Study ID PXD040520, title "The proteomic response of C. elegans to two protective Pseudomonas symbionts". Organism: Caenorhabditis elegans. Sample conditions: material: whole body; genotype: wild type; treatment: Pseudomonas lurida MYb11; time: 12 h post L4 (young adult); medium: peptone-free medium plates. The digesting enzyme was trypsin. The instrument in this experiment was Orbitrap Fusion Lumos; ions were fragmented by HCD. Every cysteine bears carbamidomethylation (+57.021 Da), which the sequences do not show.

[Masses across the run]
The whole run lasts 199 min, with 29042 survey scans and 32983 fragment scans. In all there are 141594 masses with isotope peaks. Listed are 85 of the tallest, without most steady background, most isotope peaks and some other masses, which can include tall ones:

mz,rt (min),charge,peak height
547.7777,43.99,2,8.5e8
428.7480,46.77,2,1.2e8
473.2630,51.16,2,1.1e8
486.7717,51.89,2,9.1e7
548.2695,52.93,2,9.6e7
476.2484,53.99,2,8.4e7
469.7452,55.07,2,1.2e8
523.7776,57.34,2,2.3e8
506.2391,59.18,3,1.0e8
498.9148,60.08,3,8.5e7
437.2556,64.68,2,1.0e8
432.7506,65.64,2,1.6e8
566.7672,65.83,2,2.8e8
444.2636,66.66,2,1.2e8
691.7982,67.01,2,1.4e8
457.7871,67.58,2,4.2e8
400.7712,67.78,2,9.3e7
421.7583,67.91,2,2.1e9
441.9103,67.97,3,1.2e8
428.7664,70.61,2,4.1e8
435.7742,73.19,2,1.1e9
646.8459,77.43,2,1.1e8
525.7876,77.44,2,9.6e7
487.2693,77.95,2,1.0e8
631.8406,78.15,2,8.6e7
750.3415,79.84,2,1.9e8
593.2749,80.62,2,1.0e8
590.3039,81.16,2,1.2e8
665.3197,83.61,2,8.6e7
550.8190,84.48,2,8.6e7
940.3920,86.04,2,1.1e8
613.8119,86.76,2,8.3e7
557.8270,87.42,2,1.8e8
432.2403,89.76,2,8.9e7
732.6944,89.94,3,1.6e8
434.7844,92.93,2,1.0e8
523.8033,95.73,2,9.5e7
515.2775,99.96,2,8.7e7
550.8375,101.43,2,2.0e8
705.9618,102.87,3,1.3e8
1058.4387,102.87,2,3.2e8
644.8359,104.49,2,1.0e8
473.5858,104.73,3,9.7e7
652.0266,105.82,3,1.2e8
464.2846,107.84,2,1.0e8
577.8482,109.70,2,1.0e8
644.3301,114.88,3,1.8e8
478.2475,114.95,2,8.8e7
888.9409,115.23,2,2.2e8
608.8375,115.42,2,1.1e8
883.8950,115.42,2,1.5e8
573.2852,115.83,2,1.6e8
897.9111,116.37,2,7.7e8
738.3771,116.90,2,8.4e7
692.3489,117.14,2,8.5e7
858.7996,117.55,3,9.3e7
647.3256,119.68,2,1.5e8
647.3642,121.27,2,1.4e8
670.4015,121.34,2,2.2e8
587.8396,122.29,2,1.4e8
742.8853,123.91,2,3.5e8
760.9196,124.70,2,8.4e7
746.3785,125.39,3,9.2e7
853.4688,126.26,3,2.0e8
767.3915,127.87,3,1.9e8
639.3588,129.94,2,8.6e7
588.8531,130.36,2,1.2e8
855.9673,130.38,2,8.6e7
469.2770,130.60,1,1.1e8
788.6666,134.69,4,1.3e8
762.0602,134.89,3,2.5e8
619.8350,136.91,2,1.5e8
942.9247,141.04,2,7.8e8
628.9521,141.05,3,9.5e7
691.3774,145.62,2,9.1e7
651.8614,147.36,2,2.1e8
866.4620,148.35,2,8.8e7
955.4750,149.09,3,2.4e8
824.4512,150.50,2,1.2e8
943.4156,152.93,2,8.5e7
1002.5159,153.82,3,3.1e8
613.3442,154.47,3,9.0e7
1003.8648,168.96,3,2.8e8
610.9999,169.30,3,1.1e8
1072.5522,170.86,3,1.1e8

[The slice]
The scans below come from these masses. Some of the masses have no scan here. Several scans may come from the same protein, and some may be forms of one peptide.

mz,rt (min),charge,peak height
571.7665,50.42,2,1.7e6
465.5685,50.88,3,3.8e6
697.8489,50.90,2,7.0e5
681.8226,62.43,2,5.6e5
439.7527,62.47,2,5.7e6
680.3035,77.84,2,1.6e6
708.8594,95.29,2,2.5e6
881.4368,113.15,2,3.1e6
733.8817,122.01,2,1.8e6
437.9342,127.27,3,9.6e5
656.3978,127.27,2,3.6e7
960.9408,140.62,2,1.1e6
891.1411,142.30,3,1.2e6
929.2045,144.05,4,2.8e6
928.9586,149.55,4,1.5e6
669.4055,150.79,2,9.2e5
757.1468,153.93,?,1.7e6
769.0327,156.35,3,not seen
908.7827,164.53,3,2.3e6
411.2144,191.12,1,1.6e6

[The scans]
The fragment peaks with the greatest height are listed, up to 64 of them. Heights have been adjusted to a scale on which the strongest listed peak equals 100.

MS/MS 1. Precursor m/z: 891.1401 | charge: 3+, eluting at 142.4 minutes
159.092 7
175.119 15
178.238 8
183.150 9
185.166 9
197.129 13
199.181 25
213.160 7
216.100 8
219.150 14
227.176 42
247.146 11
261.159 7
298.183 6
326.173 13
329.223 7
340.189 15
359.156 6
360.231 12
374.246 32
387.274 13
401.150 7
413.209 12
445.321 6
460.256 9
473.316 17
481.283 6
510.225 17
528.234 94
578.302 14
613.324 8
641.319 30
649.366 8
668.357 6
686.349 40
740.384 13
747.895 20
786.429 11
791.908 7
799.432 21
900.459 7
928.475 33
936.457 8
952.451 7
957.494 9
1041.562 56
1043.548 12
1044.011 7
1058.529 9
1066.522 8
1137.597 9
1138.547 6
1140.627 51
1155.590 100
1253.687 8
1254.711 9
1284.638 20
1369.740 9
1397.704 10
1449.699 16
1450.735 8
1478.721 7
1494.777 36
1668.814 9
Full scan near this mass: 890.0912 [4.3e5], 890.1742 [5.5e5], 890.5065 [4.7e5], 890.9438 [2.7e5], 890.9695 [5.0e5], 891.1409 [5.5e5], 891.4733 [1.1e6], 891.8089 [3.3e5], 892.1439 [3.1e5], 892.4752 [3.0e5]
Best hit: IIFVLSQTTSSPIEPTGNHFDVLR (99%)
From: EGF-like domain-containing protein (CELE_R09H10.5, Q21884)
Marked peaks:
159.092 7 ?
175.119 15 y1
178.238 8 ?
183.150 9 ?
185.166 9 ?
197.129 13 ?
199.181 25 a2
213.160 7 ?
216.100 8 ?
219.150 14 ?
227.176 42 b2
247.146 11 ?
261.159 7 ?
298.183 6 ?
326.173 13 ?
329.223 7 ?
340.189 15 int. PIE
359.156 6 ?
360.231 12 int. IFV
374.246 32 b3
387.274 13 y3
401.150 7 ?
413.209 12 ?
445.321 6 a4
460.256 9 ?
473.316 17 b4
481.283 6 ?
510.225 17 ?
528.234 94 ?
578.302 14 y10 2+
613.324 8 ?
641.319 30 ?
649.366 8 y5
668.357 6 ?
686.349 40 ?
740.384 13 ?
747.895 20 y13 2+
786.429 11 y6
791.908 7 ?
799.432 21 ?
900.459 7 y7
928.475 33 ?
936.457 8 ?
952.451 7 ?
957.494 9 y8
1041.562 56 ?
1043.548 12 ?
1044.011 7 ?
1058.529 9 y9
1066.522 8 ?
1137.597 9 y10-H2O
1138.547 6 ?
1140.627 51 ?
1155.590 100 y10
1253.687 8 ?
1254.711 9 ?
1284.638 20 y11
1369.740 9 ?
1397.704 10 y12
1449.699 16 ?
1450.735 8 ?
1478.721 7 ?
1494.777 36 y13
1668.814 9 ?

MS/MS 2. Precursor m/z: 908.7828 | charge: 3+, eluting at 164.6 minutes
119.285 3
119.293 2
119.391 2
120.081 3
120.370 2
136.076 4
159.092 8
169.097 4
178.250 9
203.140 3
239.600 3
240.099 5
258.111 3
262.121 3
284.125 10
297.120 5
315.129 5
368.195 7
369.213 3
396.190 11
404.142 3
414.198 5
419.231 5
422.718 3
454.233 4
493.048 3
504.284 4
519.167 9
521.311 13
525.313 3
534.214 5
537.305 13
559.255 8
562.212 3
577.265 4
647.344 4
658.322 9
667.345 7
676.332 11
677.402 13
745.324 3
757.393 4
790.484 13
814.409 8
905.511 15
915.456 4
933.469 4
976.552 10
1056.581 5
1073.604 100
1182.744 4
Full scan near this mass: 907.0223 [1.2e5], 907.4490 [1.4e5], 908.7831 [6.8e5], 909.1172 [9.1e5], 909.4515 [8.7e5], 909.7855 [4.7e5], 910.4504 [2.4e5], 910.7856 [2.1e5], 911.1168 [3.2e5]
Best hit: EQGVYVVSACGWDSIPADLGVNFLK (99%)
From: Lipid droplet localized protein (ldp-1, Q9GZE9)
Marked peaks:
119.285 3 ?
119.293 2 ?
119.391 2 ?
120.081 3 Imm-F
120.370 2 ?
136.076 4 Imm-Y
159.092 8 Imm-W
169.097 4 int. PA
178.250 9 ?
203.140 3 ?
239.600 3 ?
240.099 5 b2-H2O
258.111 3 b2
262.121 3 int. NF
284.125 10 int. PAD
297.120 5 b3-H2O
315.129 5 b3
368.195 7 ?
369.213 3 int. SIPA
396.190 11 b4-H2O
404.142 3 int. CGW
414.198 5 b4
419.231 5 int. GVYV
422.718 3 ?
454.233 4 int. PADLG
493.048 3 ?
504.284 4 y4-NH3
519.167 9 int. CGWD
521.311 13 y4
525.313 3 ?
534.214 5 ?
537.305 13 y10 2+
559.255 8 b5-H2O
562.212 3 ?
577.265 4 b5
647.344 4 ?
658.322 9 b6-H2O
667.345 7 ?
676.332 11 b6
677.402 13 y6
745.324 3 ?
757.393 4 b7-H2O
790.484 13 y7
814.409 8 ?
905.511 15 y8
915.456 4 b9-H2O
933.469 4 b9
976.552 10 y9
1056.581 5 y10-NH3
1073.604 100 y10
1182.744 4 ?

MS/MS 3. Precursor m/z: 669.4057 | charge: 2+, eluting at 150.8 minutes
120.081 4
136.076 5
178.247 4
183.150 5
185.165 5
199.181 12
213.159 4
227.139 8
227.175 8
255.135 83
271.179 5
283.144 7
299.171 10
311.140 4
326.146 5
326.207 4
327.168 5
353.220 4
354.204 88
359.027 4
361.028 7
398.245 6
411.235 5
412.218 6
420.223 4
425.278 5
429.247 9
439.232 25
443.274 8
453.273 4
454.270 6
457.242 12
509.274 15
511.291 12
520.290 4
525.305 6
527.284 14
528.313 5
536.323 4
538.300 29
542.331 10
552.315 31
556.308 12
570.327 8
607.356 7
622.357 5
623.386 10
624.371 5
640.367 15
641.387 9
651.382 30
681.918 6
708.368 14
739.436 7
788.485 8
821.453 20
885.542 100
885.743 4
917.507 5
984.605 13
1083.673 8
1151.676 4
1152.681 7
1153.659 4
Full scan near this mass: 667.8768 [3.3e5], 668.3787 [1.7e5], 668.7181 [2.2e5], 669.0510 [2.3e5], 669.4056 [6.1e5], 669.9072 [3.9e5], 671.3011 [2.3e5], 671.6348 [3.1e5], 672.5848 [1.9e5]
Best hit: [Delta:H(2)C(2)]-IDVVPSAASLIVK (35%); another sequence or form (65%)
From: Large ribosomal subunit protein uL11 (rpl-12, P61866), if the peptide is right
Marked peaks:
120.081 4 ?
136.076 5 ?
178.247 4 ?
183.150 5 ?
185.165 5 int. IV-CO
199.181 12 int. LI-CO
213.159 4 int. IV
227.139 8 a2
227.175 8 int. LI
255.135 83 b2
271.179 5 ?
283.144 7 ?
299.171 10 ?
311.140 4 ?
326.146 5 ?
326.207 4 a3
327.168 5 int. PSAA
353.220 4 ?
354.204 88 b3
359.027 4 ?
361.028 7 ?
398.245 6 ?
411.235 5 ?
412.218 6 ?
420.223 4 ?
425.278 5 a4
429.247 9 ?
439.232 25 ?
443.274 8 y9 2+
453.273 4 b4
454.270 6 ?
457.242 12 ?
509.274 15 ?
511.291 12 ?
520.290 4 ?
525.305 6 ?
527.284 14 int. PSAASL
528.313 5 ?
536.323 4 ?
538.300 29 ?
542.331 10 ?
552.315 31 ?
556.308 12 ?
570.327 8 ?
607.356 7 ?
622.357 5 ?
623.386 10 ?
624.371 5 ?
640.367 15 ?
641.387 9 ?
651.382 30 ?
681.918 6 ?
708.368 14 ?
739.436 7 ?
788.485 8 y8
821.453 20 ?
885.542 100 y9
885.743 4 ?
917.507 5 ?
984.605 13 y10
1083.673 8 y11
1151.676 4 ?
1152.681 7 ?
1153.659 4 ?

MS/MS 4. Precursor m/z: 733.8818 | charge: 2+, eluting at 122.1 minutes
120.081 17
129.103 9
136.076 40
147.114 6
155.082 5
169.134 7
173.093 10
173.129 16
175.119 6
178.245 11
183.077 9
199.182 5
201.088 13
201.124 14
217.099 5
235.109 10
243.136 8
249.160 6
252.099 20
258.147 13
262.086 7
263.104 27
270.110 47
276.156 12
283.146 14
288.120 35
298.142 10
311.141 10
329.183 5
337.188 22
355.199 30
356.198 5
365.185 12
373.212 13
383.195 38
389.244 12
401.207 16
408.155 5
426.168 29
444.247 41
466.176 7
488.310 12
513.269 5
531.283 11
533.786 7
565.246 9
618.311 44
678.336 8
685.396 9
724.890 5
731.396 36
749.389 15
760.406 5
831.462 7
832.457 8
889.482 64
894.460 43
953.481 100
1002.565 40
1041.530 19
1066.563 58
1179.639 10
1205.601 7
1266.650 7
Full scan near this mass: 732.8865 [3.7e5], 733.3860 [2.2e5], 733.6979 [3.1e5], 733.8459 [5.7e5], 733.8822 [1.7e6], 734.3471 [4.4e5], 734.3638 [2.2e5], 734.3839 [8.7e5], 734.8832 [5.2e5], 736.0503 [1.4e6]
Best hit: EASIIGFNM[Oxidation]VLEK (99%)
From: Transposase (B0513.4, O45227)
Marked peaks:
120.081 17 Imm-F
129.103 9 y1-H2O
136.076 40 ?
147.114 6 y1
155.082 5 ?
169.134 7 ?
173.093 10 a2
173.129 16 int. SI-CO
175.119 6 ?
178.245 11 ?
183.077 9 b2-H2O
199.182 5 ?
201.088 13 b2
201.124 14 int. SI
217.099 5 ?
235.109 10 ?
243.136 8 int. LE
249.160 6 ?
252.099 20 ?
258.147 13 y2-H2O
262.086 7 int. NM[Oxidation]
263.104 27 ?
270.110 47 b3-H2O
276.156 12 y2
283.146 14 ?
288.120 35 b3
298.142 10 ?
311.141 10 ?
329.183 5 ?
337.188 22 ?
355.199 30 ?
356.198 5 ?
365.185 12 ?
373.212 13 a4
383.195 38 b4-H2O
389.244 12 y3
401.207 16 b4
408.155 5 ?
426.168 29 ?
444.247 41 ?
466.176 7 int. GFNM[Oxidation]
488.310 12 y4
513.269 5 ?
531.283 11 ?
533.786 7 y9 2+
565.246 9 ?
618.311 44 ?
678.336 8 ?
685.396 9 y6-CH4SO
724.890 5 ?
731.396 36 ?
749.389 15 y6
760.406 5 ?
831.462 7 ?
832.457 8 y7-CH4SO
889.482 64 y8-CH4SO
894.460 43 ?
953.481 100 y8
1002.565 40 y9-CH4SO
1041.530 19 ?
1066.563 58 y9
1179.639 10 y10
1205.601 7 ?
1266.650 7 ?

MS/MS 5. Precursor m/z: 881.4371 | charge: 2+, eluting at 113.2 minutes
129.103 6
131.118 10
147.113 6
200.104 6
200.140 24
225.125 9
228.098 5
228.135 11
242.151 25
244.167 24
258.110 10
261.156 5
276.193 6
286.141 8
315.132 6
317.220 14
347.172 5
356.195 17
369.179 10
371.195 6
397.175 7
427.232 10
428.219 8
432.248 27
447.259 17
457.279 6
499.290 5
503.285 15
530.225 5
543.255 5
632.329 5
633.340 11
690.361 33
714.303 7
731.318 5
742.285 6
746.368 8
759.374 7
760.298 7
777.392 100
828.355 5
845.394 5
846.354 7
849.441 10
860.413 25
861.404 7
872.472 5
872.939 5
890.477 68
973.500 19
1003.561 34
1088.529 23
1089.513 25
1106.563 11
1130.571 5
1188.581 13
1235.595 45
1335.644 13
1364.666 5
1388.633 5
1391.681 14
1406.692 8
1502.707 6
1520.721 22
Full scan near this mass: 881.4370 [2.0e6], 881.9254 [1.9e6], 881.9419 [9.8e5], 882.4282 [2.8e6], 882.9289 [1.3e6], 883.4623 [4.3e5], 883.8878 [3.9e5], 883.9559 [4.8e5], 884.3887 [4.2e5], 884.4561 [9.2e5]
Best hit: NIQAFVDSTDDVNVPK (99%)
From: EGF-like domain-containing protein (CELE_R09H10.5, Q21884)
Marked peaks:
129.103 6 y1-H2O
131.118 10 ?
147.113 6 y1
200.104 6 ?
200.140 24 a2
225.125 9 ?
228.098 5 ?
228.135 11 b2
242.151 25 ?
244.167 24 y2
258.110 10 ?
261.156 5 ?
276.193 6 ?
286.141 8 ?
315.132 6 ?
317.220 14 ?
347.172 5 ?
356.195 17 b3
369.179 10 ?
371.195 6 ?
397.175 7 ?
427.232 10 b4
428.219 8 ?
432.248 27 ?
447.259 17 ?
457.279 6 y4
499.290 5 ?
503.285 15 ?
530.225 5 ?
543.255 5 ?
632.329 5 ?
633.340 11 ?
690.361 33 ?
714.303 7 ?
731.318 5 ?
742.285 6 ?
746.368 8 ?
759.374 7 ?
760.298 7 ?
777.392 100 ?
828.355 5 ?
845.394 5 ?
846.354 7 ?
849.441 10 ?
860.413 25 ?
861.404 7 ?
872.472 5 ?
872.939 5 ?
890.477 68 ?
973.500 19 ?
1003.561 34 ?
1088.529 23 ?
1089.513 25 y10
1106.563 11 ?
1130.571 5 ?
1188.581 13 y11
1235.595 45 ?
1335.644 13 y12
1364.666 5 ?
1388.633 5 ?
1391.681 14 ?
1406.692 8 y13
1502.707 6 ?
1520.721 22 ?

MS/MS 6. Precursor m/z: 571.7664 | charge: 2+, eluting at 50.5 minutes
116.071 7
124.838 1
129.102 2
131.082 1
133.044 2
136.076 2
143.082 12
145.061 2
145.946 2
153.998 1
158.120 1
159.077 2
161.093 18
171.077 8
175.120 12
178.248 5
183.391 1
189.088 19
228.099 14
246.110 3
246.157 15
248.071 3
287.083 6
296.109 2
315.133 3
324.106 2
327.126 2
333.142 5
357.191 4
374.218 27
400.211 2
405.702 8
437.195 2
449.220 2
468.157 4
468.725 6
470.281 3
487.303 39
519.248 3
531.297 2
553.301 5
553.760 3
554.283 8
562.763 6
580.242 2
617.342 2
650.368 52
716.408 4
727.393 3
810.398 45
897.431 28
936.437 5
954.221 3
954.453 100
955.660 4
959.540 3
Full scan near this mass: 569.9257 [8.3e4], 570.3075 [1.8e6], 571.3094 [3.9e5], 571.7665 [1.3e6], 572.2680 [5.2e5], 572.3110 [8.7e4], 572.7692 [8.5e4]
Best hit: STGSCYLQAR (99%)
From: EGF-like domain-containing protein (CELE_R09H10.5, Q21884)
Marked peaks:
116.071 7 ?
124.838 1 ?
129.102 2 ?
131.082 1 int. TG-CO
133.044 2 Imm-C(cam)
136.076 2 Imm-Y
143.082 12 ?
145.061 2 int. GS
145.946 2 ?
153.998 1 ?
158.120 1 ?
159.077 2 int. TG
161.093 18 a2
171.077 8 b2-H2O
175.120 12 y1
178.248 5 ?
183.391 1 ?
189.088 19 b2
228.099 14 b3-H2O
246.110 3 b3
246.157 15 y2
248.071 3 int. SC
287.083 6 ?
296.109 2 int. CY-CO
315.133 3 b4-H2O
324.106 2 int. CY
327.126 2 ?
333.142 5 b4
357.191 4 y3-NH3
374.218 27 y3
400.211 2 ?
405.702 8 y6 2+
437.195 2 ?
449.220 2 y7 2+
468.157 4 int. GSCY
468.725 6 y8-H2O 2+
470.281 3 y4-NH3
487.303 39 y4
519.248 3 y9-H2O 2+
531.297 2 ?
553.301 5 ?
553.760 3 ?
554.283 8 ?
562.763 6 precursor-H2O 2+
580.242 2 ?
617.342 2 ?
650.368 52 y5
716.408 4 ?
727.393 3 ?
810.398 45 y6
897.431 28 y7
936.437 5 y8-H2O
954.221 3 ?
954.453 100 y8
955.660 4 ?
959.540 3 ?

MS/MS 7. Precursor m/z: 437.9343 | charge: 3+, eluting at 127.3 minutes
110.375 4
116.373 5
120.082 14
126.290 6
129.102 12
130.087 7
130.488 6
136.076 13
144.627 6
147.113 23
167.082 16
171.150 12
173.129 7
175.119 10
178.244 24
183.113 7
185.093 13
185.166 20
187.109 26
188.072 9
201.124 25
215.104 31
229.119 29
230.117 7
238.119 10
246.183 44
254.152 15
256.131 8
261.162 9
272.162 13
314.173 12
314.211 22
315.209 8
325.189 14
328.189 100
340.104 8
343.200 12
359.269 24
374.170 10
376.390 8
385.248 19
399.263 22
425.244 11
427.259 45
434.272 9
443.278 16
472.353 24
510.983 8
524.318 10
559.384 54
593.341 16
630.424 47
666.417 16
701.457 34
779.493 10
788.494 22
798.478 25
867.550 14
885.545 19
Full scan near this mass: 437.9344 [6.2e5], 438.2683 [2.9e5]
Best hit: IDVVPSAASLIVK (99%)
From: Large ribosomal subunit protein uL11 (rpl-12, P61866)
Marked peaks:
110.375 4 ?
116.373 5 ?
120.082 14 ?
126.290 6 ?
129.102 12 y1-H2O
130.087 7 y1-NH3
130.488 6 ?
136.076 13 ?
144.627 6 ?
147.113 23 y1
167.082 16 int. PS-H2O
171.150 12 ?
173.129 7 ?
175.119 10 ?
178.244 24 ?
183.113 7 ?
185.093 13 int. PS
185.166 20 ?
187.109 26 int. DV-CO
188.072 9 ?
201.124 25 a2
215.104 31 int. DV
229.119 29 b2
230.117 7 int. SAA
238.119 10 int. PSA-H2O
246.183 44 y2
254.152 15 int. ASL-H2O
256.131 8 int. PSA
261.162 9 ?
272.162 13 int. ASL
314.173 12 int. DVV
314.211 22 int. SLI
315.209 8 ?
325.189 14 ?
328.189 100 b3
340.104 8 ?
343.200 12 int. AASL
359.269 24 y3
374.170 10 ?
376.390 8 ?
385.248 19 int. ASLI
399.263 22 a4
425.244 11 ?
427.259 45 b4
434.272 9 y9-H2O 2+
443.278 16 y9 2+
472.353 24 y4
510.983 8 ?
524.318 10 b5
559.384 54 y5
593.341 16 b6-H2O
630.424 47 y6
666.417 16 ?
701.457 34 y7
779.493 10 ?
788.494 22 y8
798.478 25 ?
867.550 14 y9-H2O
885.545 19 y9

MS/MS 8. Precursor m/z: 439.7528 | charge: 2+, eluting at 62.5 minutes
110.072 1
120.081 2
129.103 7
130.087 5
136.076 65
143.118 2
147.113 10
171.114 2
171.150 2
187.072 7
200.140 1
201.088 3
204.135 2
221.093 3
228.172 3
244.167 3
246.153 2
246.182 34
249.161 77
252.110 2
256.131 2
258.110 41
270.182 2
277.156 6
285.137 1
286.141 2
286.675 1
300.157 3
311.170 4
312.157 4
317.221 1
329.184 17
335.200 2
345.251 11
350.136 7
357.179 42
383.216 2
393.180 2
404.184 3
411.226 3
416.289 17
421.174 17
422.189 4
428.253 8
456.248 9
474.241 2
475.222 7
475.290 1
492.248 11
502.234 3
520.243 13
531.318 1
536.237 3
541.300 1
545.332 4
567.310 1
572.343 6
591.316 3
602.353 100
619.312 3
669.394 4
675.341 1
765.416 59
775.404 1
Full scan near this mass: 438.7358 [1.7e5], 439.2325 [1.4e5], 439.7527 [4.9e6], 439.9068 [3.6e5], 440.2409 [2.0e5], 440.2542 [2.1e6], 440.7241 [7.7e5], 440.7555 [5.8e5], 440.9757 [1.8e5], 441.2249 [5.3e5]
Best hit: LYGEAVVK (99%)
From: Lipid droplet localized protein (ldp-1, Q9GZE9)
Marked peaks:
110.072 1 ?
120.081 2 ?
129.103 7 y1-H2O
130.087 5 y1-NH3
136.076 65 Imm-Y
143.118 2 int. AV-CO
147.113 10 y1
171.114 2 int. AV
171.150 2 ?
187.072 7 int. GE
200.140 1 ?
201.088 3 int. EA
204.135 2 ?
221.093 3 int. YG
228.172 3 y2-H2O
244.167 3 ?
246.153 2 ?
246.182 34 y2
249.161 77 a2
252.110 2 ?
256.131 2 ?
258.110 41 int. GEA
270.182 2 int. AVV
277.156 6 b2
285.137 1 ?
286.141 2 ?
286.675 1 ?
300.157 3 int. EAV
311.170 4 ?
312.157 4 ?
317.221 1 ?
329.184 17 ?
335.200 2 ?
345.251 11 y3
350.136 7 int. YGE
357.179 42 int. GEAV
383.216 2 y7 2+
393.180 2 ?
404.184 3 ?
411.226 3 ?
416.289 17 y4
421.174 17 int. YGEA
422.189 4 ?
428.253 8 ?
456.248 9 ?
474.241 2 ?
475.222 7 ?
475.290 1 ?
492.248 11 ?
502.234 3 ?
520.243 13 ?
531.318 1 ?
536.237 3 ?
541.300 1 ?
545.332 4 y5
567.310 1 ?
572.343 6 ?
591.316 3 ?
602.353 100 y6
619.312 3 ?
669.394 4 ?
675.341 1 ?
765.416 59 y7
775.404 1 ?

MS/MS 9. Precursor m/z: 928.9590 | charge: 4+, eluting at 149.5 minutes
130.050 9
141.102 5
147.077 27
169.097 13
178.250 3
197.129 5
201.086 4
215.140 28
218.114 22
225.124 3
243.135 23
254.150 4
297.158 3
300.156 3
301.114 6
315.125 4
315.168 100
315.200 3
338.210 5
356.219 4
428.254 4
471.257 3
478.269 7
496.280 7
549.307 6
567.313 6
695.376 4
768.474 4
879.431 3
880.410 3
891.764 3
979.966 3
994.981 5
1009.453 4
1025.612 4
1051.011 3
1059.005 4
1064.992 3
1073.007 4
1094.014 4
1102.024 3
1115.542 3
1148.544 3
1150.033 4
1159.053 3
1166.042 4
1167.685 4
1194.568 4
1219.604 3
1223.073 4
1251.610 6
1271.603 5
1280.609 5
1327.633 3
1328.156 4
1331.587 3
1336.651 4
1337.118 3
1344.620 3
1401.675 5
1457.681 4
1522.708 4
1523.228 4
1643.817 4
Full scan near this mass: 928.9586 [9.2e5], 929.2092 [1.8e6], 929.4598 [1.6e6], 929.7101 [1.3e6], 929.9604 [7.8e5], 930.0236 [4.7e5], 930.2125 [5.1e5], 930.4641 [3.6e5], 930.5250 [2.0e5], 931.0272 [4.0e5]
Best hit: EILGTAQSVGCTIDGQHPHDIIESIANGEIEIPAQ (90%)
From: Large ribosomal subunit protein uL11 (rpl-12, P61866)
Marked peaks:
130.050 9 y1-NH3
141.102 5 int. PA-CO
147.077 27 y1
169.097 13 int. PA
178.250 3 ?
197.129 5 ?
201.086 4 y2-NH3
215.140 28 a2
218.114 22 y2
225.124 3 b2-H2O
243.135 23 b2
254.150 4 ?
297.158 3 y3-H2O
300.156 3 int. GEI
301.114 6 int. DGQ
315.125 4 ?
315.168 100 y3
315.200 3 ?
338.210 5 b3-H2O
356.219 4 b3
428.254 4 y4
471.257 3 ?
478.269 7 ?
496.280 7 b5-H2O
549.307 6 ?
567.313 6 b6-H2O
695.376 4 b7-H2O
768.474 4 ?
879.431 3 ?
880.410 3 ?
891.764 3 ?
979.966 3 ?
994.981 5 ?
1009.453 4 ?
1025.612 4 ?
1051.011 3 ?
1059.005 4 b20 2+
1064.992 3 ?
1073.007 4 ?
1094.014 4 ?
1102.024 3 ?
1115.542 3 b21 2+
1148.544 3 ?
1150.033 4 ?
1159.053 3 ?
1166.042 4 ?
1167.685 4 ?
1194.568 4 ?
1219.604 3 ?
1223.073 4 ?
1251.610 6 ?
1271.603 5 b24-NH3 2+
1280.609 5 ?
1327.633 3 b25-H2O 2+
1328.156 4 b25-NH3 2+
1331.587 3 ?
1336.651 4 b25 2+
1337.118 3 ?
1344.620 3 ?
1401.675 5 ?
1457.681 4 ?
1522.708 4 ?
1523.228 4 ?
1643.817 4 ?

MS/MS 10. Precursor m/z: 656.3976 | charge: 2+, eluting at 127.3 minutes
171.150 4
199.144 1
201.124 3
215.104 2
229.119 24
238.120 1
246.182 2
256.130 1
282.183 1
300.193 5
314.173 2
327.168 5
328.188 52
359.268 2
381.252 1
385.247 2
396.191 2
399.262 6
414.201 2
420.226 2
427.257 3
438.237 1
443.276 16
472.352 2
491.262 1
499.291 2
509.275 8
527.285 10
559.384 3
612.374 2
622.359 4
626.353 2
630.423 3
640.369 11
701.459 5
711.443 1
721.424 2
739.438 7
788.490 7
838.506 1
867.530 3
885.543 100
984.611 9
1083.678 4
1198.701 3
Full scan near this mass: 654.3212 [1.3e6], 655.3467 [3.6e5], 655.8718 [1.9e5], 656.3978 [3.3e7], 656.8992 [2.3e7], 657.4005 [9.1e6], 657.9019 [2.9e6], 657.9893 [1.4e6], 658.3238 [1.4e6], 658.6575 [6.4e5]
Same neutral mass as scan 7, at another charge and at about the same time. The peaks in common include that scan's y3, y4, y5, y6, y7, y8, y9 and y9 2+.
Best hit: IDVVPSAASLIVK (99%)
From: Large ribosomal subunit protein uL11 (rpl-12, P61866)
Marked peaks:
171.150 4 int. VV-CO
199.144 1 int. VV
201.124 3 a2
215.104 2 int. DV
229.119 24 b2
238.120 1 int. PSA-H2O
246.182 2 y2
256.130 1 int. PSA
282.183 1 ?
300.193 5 a3
314.173 2 int. DVV
327.168 5 int. PSAA
328.188 52 b3
359.268 2 y3
381.252 1 ?
385.247 2 int. ASLI
396.191 2 ?
399.262 6 a4
414.201 2 int. PSAAS
420.226 2 ?
427.257 3 b4
438.237 1 ?
443.276 16 y9 2+
472.352 2 y4
491.262 1 ?
499.291 2 ?
509.275 8 ?
527.285 10 int. PSAASL
559.384 3 y5
612.374 2 ?
622.359 4 ?
626.353 2 ?
630.423 3 y6
640.369 11 ?
701.459 5 y7
711.443 1 ?
721.424 2 ?
739.438 7 ?
788.490 7 y8
838.506 1 ?
867.530 3 y9-H2O
885.543 100 y9
984.611 9 y10
1083.678 4 y11
1198.701 3 y12

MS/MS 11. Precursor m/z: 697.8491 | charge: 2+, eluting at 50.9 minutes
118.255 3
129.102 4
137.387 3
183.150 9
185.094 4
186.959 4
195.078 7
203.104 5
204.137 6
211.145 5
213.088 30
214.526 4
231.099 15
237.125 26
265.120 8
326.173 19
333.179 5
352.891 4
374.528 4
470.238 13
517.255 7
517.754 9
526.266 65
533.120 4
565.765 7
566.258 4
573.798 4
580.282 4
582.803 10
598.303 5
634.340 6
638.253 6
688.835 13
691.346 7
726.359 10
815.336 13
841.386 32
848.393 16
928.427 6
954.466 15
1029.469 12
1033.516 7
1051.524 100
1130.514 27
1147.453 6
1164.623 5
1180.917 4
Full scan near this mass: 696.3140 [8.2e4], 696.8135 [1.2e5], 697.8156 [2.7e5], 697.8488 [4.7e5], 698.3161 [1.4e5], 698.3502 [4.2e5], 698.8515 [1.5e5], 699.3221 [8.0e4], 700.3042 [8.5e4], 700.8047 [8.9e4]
Best hit: ETLPLDQQHEGK (99%)
From: Lipid droplet localized protein (ldp-1, Q9GZE9)
Marked peaks:
118.255 3 ?
129.102 4 y1-H2O
137.387 3 ?
183.150 9 int. LP-CO
185.094 4 ?
186.959 4 ?
195.078 7 ?
203.104 5 a2
204.137 6 y2
211.145 5 int. LP
213.088 30 b2-H2O
214.526 4 ?
231.099 15 b2
237.125 26 ?
265.120 8 ?
326.173 19 b3-H2O
333.179 5 y3
352.891 4 ?
374.528 4 ?
470.238 13 y4
517.255 7 y9-H2O 2+
517.754 9 y9-NH3 2+
526.266 65 y9 2+
533.120 4 ?
565.765 7 ?
566.258 4 ?
573.798 4 y10-H2O 2+
580.282 4 y5-H2O
582.803 10 y10 2+
598.303 5 y5
634.340 6 ?
638.253 6 ?
688.835 13 ?
691.346 7 ?
726.359 10 y6
815.336 13 ?
841.386 32 y7
848.393 16 ?
928.427 6 ?
954.466 15 y8
1029.469 12 ?
1033.516 7 y9-H2O
1051.524 100 y9
1130.514 27 ?
1147.453 6 ?
1164.623 5 y10
1180.917 4 ?

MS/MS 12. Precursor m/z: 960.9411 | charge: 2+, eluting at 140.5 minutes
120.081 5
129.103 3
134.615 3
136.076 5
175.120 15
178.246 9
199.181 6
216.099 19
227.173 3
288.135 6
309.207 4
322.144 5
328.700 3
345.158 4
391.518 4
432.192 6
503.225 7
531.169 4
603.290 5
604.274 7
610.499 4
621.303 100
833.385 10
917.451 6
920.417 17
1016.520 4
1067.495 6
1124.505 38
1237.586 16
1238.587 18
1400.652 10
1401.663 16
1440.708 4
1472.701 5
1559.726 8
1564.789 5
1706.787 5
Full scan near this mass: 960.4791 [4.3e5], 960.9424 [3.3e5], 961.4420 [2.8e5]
Best hit: SQFSAYLGFSPDPSFDR (99%)
From: EGF-like domain-containing protein (CELE_R09H10.5, Q21884)
Marked peaks:
120.081 5 Imm-F
129.103 3 ?
134.615 3 ?
136.076 5 Imm-Y
175.120 15 y1
178.246 9 ?
199.181 6 ?
216.099 19 b2
227.173 3 ?
288.135 6 ?
309.207 4 ?
322.144 5 int. SAY
328.700 3 ?
345.158 4 b3-H2O
391.518 4 ?
432.192 6 b4-H2O
503.225 7 b5-H2O
531.169 4 ?
603.290 5 y5-H2O
604.274 7 y5-NH3
610.499 4 ?
621.303 100 y5
833.385 10 y7
917.451 6 ?
920.417 17 y8
1016.520 4 ?
1067.495 6 y9
1124.505 38 y10
1237.586 16 y11
1238.587 18 y11 13C
1400.652 10 y12
1401.663 16 y12 13C
1440.708 4 ?
1472.701 5 ?
1559.726 8 ?
1564.789 5 ?
1706.787 5 ?

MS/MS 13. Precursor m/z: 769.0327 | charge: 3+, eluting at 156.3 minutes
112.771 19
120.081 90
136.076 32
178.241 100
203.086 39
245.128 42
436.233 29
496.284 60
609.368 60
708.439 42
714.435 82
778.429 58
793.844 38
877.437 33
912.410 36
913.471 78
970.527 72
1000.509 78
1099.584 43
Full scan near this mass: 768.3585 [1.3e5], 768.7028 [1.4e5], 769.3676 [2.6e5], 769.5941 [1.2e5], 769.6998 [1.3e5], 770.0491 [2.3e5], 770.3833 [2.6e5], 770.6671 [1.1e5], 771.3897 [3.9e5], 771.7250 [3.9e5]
Best hit: AMLNQGQSNDFEDFVLTTFK (90%)
From: EGF-like domain-containing protein (CELE_R09H10.5, Q21884)
Marked peaks:
112.771 19 ?
120.081 90 Imm-F
136.076 32 ?
178.241 100 ?
203.086 39 b2
245.128 42 ?
436.233 29 ?
496.284 60 y4
609.368 60 y5
708.439 42 y6
714.435 82 ?
778.429 58 ?
793.844 38 ?
877.437 33 ?
912.410 36 ?
913.471 78 ?
970.527 72 y8
1000.509 78 ?
1099.584 43 y9

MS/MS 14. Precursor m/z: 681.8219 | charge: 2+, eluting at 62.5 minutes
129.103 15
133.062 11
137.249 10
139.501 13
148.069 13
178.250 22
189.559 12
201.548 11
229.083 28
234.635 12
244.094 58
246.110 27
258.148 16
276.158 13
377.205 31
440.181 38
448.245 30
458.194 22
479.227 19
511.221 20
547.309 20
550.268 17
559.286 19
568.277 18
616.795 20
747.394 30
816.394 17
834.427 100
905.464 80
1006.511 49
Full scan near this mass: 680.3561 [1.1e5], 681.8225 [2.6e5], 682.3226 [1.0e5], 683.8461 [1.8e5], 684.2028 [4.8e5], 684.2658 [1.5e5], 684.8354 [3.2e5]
Best hit: [Acetyl]-ADQTASAEVATEK (99%)
From: Dosage compensation protein dpy-30 (dpy-30, Q10661)
Marked peaks:
129.103 15 y1-H2O
133.062 11 ?
137.249 10 ?
139.501 13 ?
148.069 13 ?
178.250 22 ?
189.559 12 ?
201.548 11 ?
229.083 28 b2
234.635 12 ?
244.094 58 int. DQ
246.110 27 ?
258.148 16 y2-H2O
276.158 13 y2
377.205 31 y3
440.181 38 b4-H2O
448.245 30 y4
458.194 22 b4
479.227 19 ?
511.221 20 b5-H2O
547.309 20 y5
550.268 17 ?
559.286 19 y11-NH3 2+
568.277 18 ?
616.795 20 y12-NH3 2+
747.394 30 y7
816.394 17 ?
834.427 100 y8
905.464 80 y9
1006.511 49 y10

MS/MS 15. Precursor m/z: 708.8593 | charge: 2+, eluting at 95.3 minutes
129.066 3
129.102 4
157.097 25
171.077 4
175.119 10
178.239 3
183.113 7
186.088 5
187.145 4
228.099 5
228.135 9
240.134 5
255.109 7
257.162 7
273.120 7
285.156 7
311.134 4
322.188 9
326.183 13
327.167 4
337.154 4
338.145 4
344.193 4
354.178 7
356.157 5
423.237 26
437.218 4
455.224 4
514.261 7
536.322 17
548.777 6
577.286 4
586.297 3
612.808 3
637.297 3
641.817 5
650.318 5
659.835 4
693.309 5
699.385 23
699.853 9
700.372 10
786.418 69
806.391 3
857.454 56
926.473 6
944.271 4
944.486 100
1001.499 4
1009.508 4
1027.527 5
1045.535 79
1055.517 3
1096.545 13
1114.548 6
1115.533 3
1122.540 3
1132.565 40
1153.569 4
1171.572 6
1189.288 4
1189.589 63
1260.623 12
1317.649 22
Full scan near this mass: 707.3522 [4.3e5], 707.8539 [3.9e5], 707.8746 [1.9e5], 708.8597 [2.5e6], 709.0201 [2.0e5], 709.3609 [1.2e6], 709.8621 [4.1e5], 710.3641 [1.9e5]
Best hit: VGAGSTSASYITFR (99%)
From: EGF-like domain-containing protein (CELE_R09H10.5, Q21884)
Marked peaks:
129.066 3 int. GA
129.102 4 a2
157.097 25 b2
171.077 4 ?
175.119 10 y1
178.239 3 ?
183.113 7 ?
186.088 5 int. GAG
187.145 4 ?
228.099 5 ?
228.135 9 b3
240.134 5 ?
255.109 7 ?
257.162 7 a4
273.120 7 int. GAGS
285.156 7 b4
311.134 4 ?
322.188 9 y2
326.183 13 ?
327.167 4 ?
337.154 4 ?
338.145 4 ?
344.193 4 ?
354.178 7 b5-H2O
356.157 5 ?
423.237 26 y3
437.218 4 ?
455.224 4 b6-H2O
514.261 7 y9-H2O 2+
536.322 17 y4
548.777 6 ?
577.286 4 ?
586.297 3 y11-H2O 2+
612.808 3 ?
637.297 3 ?
641.817 5 ?
650.318 5 y13-H2O 2+
659.835 4 ?
693.309 5 ?
699.385 23 y5
699.853 9 precursor-H2O 2+
700.372 10 ?
786.418 69 y6
806.391 3 ?
857.454 56 y7
926.473 6 y8-H2O
944.271 4 ?
944.486 100 y8
1001.499 4 ?
1009.508 4 ?
1027.527 5 y9-H2O
1045.535 79 y9
1055.517 3 ?
1096.545 13 ?
1114.548 6 y10-H2O
1115.533 3 y10-NH3
1122.540 3 ?
1132.565 40 y10
1153.569 4 ?
1171.572 6 y11-H2O
1189.288 4 ?
1189.589 63 y11
1260.623 12 y12
1317.649 22 y13

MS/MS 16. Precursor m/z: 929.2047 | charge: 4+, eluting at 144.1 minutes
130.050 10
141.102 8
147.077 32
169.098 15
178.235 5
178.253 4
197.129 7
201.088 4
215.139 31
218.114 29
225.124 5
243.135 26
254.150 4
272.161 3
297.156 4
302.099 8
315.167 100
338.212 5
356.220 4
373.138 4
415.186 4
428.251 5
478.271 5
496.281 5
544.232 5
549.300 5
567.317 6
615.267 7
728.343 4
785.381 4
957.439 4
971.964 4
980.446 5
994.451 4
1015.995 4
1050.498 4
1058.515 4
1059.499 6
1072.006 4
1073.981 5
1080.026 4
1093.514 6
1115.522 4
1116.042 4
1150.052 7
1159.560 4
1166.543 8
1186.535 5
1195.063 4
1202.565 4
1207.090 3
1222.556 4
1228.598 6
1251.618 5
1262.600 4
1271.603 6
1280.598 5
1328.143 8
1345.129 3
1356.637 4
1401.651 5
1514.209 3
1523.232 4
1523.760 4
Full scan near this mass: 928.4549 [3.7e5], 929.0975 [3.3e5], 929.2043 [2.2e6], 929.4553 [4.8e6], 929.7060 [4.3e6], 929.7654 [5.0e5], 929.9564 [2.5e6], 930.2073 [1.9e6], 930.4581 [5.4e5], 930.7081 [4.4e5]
Best hit: EILGTAQSVGCTIDGQHPHDIIESIAN[Deamidated]GEIEIPAQ (45%); EILGTAQSVGCTIDGQ[Deamidated]HPHDIIESIANGEIEIPAQ (5%); EILGTAQ[Deamidated]SVGCTIDGQHPHDIIESIANGEIEIPAQ (5%); another sequence or form (45%)
The peaks do not settle the modification site.
From: Large ribosomal subunit protein uL11 (rpl-12, P61866), if the peptide is right
Marked peaks, assuming the first:
130.050 10 y1-NH3
141.102 8 int. PA-CO
147.077 32 y1
169.098 15 int. PA
178.235 5 ?
178.253 4 ?
197.129 7 ?
201.088 4 y2-NH3
215.139 31 a2
218.114 29 y2
225.124 5 b2-H2O
243.135 26 b2
254.150 4 int. LGT-H2O
272.161 3 int. LGT
297.156 4 y3-H2O
302.099 8 int. N[Deamidated]GE
315.167 100 y3
338.212 5 b3-H2O
356.220 4 b3
373.138 4 int. AN[Deamidated]GE
415.186 4 int. N[Deamidated]GEI
428.251 5 y4
478.271 5 ?
496.281 5 b5-H2O
544.232 5 ?
549.300 5 ?
567.317 6 b6-H2O
615.267 7 ?
728.343 4 ?
785.381 4 ?
957.439 4 ?
971.964 4 ?
980.446 5 ?
994.451 4 ?
1015.995 4 ?
1050.498 4 ?
1058.515 4 ?
1059.499 6 ?
1072.006 4 ?
1073.981 5 ?
1080.026 4 ?
1093.514 6 ?
1115.522 4 ?
1116.042 4 ?
1150.052 7 ?
1159.560 4 ?
1166.543 8 ?
1186.535 5 ?
1195.063 4 ?
1202.565 4 ?
1207.090 3 ?
1222.556 4 ?
1228.598 6 ?
1251.618 5 ?
1262.600 4 ?
1271.603 6 b24-NH3 2+
1280.598 5 ?
1328.143 8 b25-NH3 2+
1345.129 3 ?
1356.637 4 ?
1401.651 5 ?
1514.209 3 b29-NH3 2+
1523.232 4 ?
1523.760 4 ?

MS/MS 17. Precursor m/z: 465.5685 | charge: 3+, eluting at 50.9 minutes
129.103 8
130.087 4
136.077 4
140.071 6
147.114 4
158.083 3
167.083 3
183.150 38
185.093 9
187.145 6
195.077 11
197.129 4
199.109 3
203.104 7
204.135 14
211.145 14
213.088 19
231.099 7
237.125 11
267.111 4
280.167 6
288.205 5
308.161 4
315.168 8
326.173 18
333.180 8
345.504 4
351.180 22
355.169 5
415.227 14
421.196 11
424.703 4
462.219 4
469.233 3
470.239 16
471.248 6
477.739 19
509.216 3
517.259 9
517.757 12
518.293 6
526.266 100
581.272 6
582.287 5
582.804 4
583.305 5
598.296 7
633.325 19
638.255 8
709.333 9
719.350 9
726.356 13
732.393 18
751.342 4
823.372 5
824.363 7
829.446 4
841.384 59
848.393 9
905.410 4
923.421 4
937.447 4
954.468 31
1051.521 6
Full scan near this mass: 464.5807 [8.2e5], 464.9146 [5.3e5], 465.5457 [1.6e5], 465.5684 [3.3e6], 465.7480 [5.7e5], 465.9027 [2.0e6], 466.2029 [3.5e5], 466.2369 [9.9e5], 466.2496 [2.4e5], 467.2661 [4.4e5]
The same neutral mass as scan 11, at another charge and at about the same time. Shared peaks include that scan's y4, y5, y6, y7, y8, y9, y9 2+ and y10 2+.
Best hit: ETLPLDQQHEGK (99%)
From: Lipid droplet localized protein (ldp-1, Q9GZE9)
Marked peaks:
129.103 8 y1-H2O
130.087 4 y1-NH3
136.077 4 ?
140.071 6 ?
147.114 4 y1
158.083 3 ?
167.083 3 ?
183.150 38 int. LP-CO
185.093 9 ?
187.145 6 ?
195.077 11 ?
197.129 4 ?
199.109 3 ?
203.104 7 a2
204.135 14 y2
211.145 14 int. LP
213.088 19 b2-H2O
231.099 7 b2
237.125 11 ?
267.111 4 int. HE
280.167 6 ?
288.205 5 ?
308.161 4 ?
315.168 8 y3-H2O
326.173 18 b3-H2O
333.180 8 y3
345.504 4 ?
351.180 22 y9 3+
355.169 5 y6-NH3 2+
415.227 14 ?
421.196 11 y7 2+
424.703 4 ?
462.219 4 ?
469.233 3 ?
470.239 16 y4
471.248 6 ?
477.739 19 y8 2+
509.216 3 int. DQQH
517.259 9 y9-H2O 2+
517.757 12 y9-NH3 2+
518.293 6 ?
526.266 100 y9 2+
581.272 6 y5-NH3
582.287 5 int. PLDQQ
582.804 4 y10 2+
583.305 5 y10 2+ 13C
598.296 7 y5
633.325 19 ?
638.255 8 ?
709.333 9 y6-NH3
719.350 9 int. PLDQQH
726.356 13 y6
732.393 18 ?
751.342 4 ?
823.372 5 y7-H2O
824.363 7 y7-NH3
829.446 4 ?
841.384 59 y7
848.393 9 ?
905.410 4 ?
923.421 4 ?
937.447 4 y8-NH3
954.468 31 y8
1051.521 6 y9

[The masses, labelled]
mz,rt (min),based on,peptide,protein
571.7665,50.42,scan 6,STGSCYLQAR,EGF-like domain-containing protein (Q21884)
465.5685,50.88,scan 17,ETLPLDQQHEGK,ldp-1
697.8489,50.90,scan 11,ETLPLDQQHEGK,ldp-1
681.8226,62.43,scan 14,[Acetyl]-ADQTASAEVATEK,dpy-30
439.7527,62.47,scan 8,LYGEAVVK,ldp-1
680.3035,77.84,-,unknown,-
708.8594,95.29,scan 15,VGAGSTSASYITFR,EGF-like domain-containing protein (Q21884)
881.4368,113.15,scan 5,NIQAFVDSTDDVNVPK,EGF-like domain-containing protein (Q21884)
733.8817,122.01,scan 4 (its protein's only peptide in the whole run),EASIIGFNM[Oxidation]VLEK,Transposase (O45227) (rests on one peptide)
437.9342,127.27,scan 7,IDVVPSAASLIVK,rpl-12
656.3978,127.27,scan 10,IDVVPSAASLIVK,rpl-12
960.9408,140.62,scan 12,SQFSAYLGFSPDPSFDR,EGF-like domain-containing protein (Q21884)
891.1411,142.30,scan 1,IIFVLSQTTSSPIEPTGNHFDVLR,EGF-like domain-containing protein (Q21884)
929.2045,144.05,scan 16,EILGTAQSVGCTIDGQHPHDIIESIAN[Deamidated]GEIEIPAQ (only a guess),"rpl-12, if the peptide is right"
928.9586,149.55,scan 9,EILGTAQSVGCTIDGQHPHDIIESIANGEIEIPAQ,rpl-12
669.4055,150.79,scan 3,[Delta:H(2)C(2)]-IDVVPSAASLIVK (only a guess),"rpl-12, if the peptide is right"
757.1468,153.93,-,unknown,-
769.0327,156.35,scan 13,AMLNQGQSNDFEDFVLTTFK,EGF-like domain-containing protein (Q21884)
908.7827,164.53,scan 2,EQGVYVVSACGWDSIPADLGVNFLK,ldp-1
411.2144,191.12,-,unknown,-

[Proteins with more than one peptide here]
- Scans 1, 5, 6, 12, 13 and 15: 6 peptides of EGF-like domain-containing protein (CELE_R09H10.5, Q21884). These scans cover residues 349-372, 711-730, 983-999, 1190-1205, 1424-1433 and 1459-1472 of its 1621 residues.
- Scans 2, 8, 11 and 17: 3 peptides of Lipid droplet localized protein (ldp-1, Q9GZE9). These scans cover residues 94-101, 133-157 and 341-352 of its 426 residues.
- Scans 7, 9 and 10: 2 peptides of Large ribosomal subunit protein uL11 (rpl-12, P61866). These scans cover residues 71-83 and 131-165 of its 165 residues. Scans 3 and 16 may belong here too.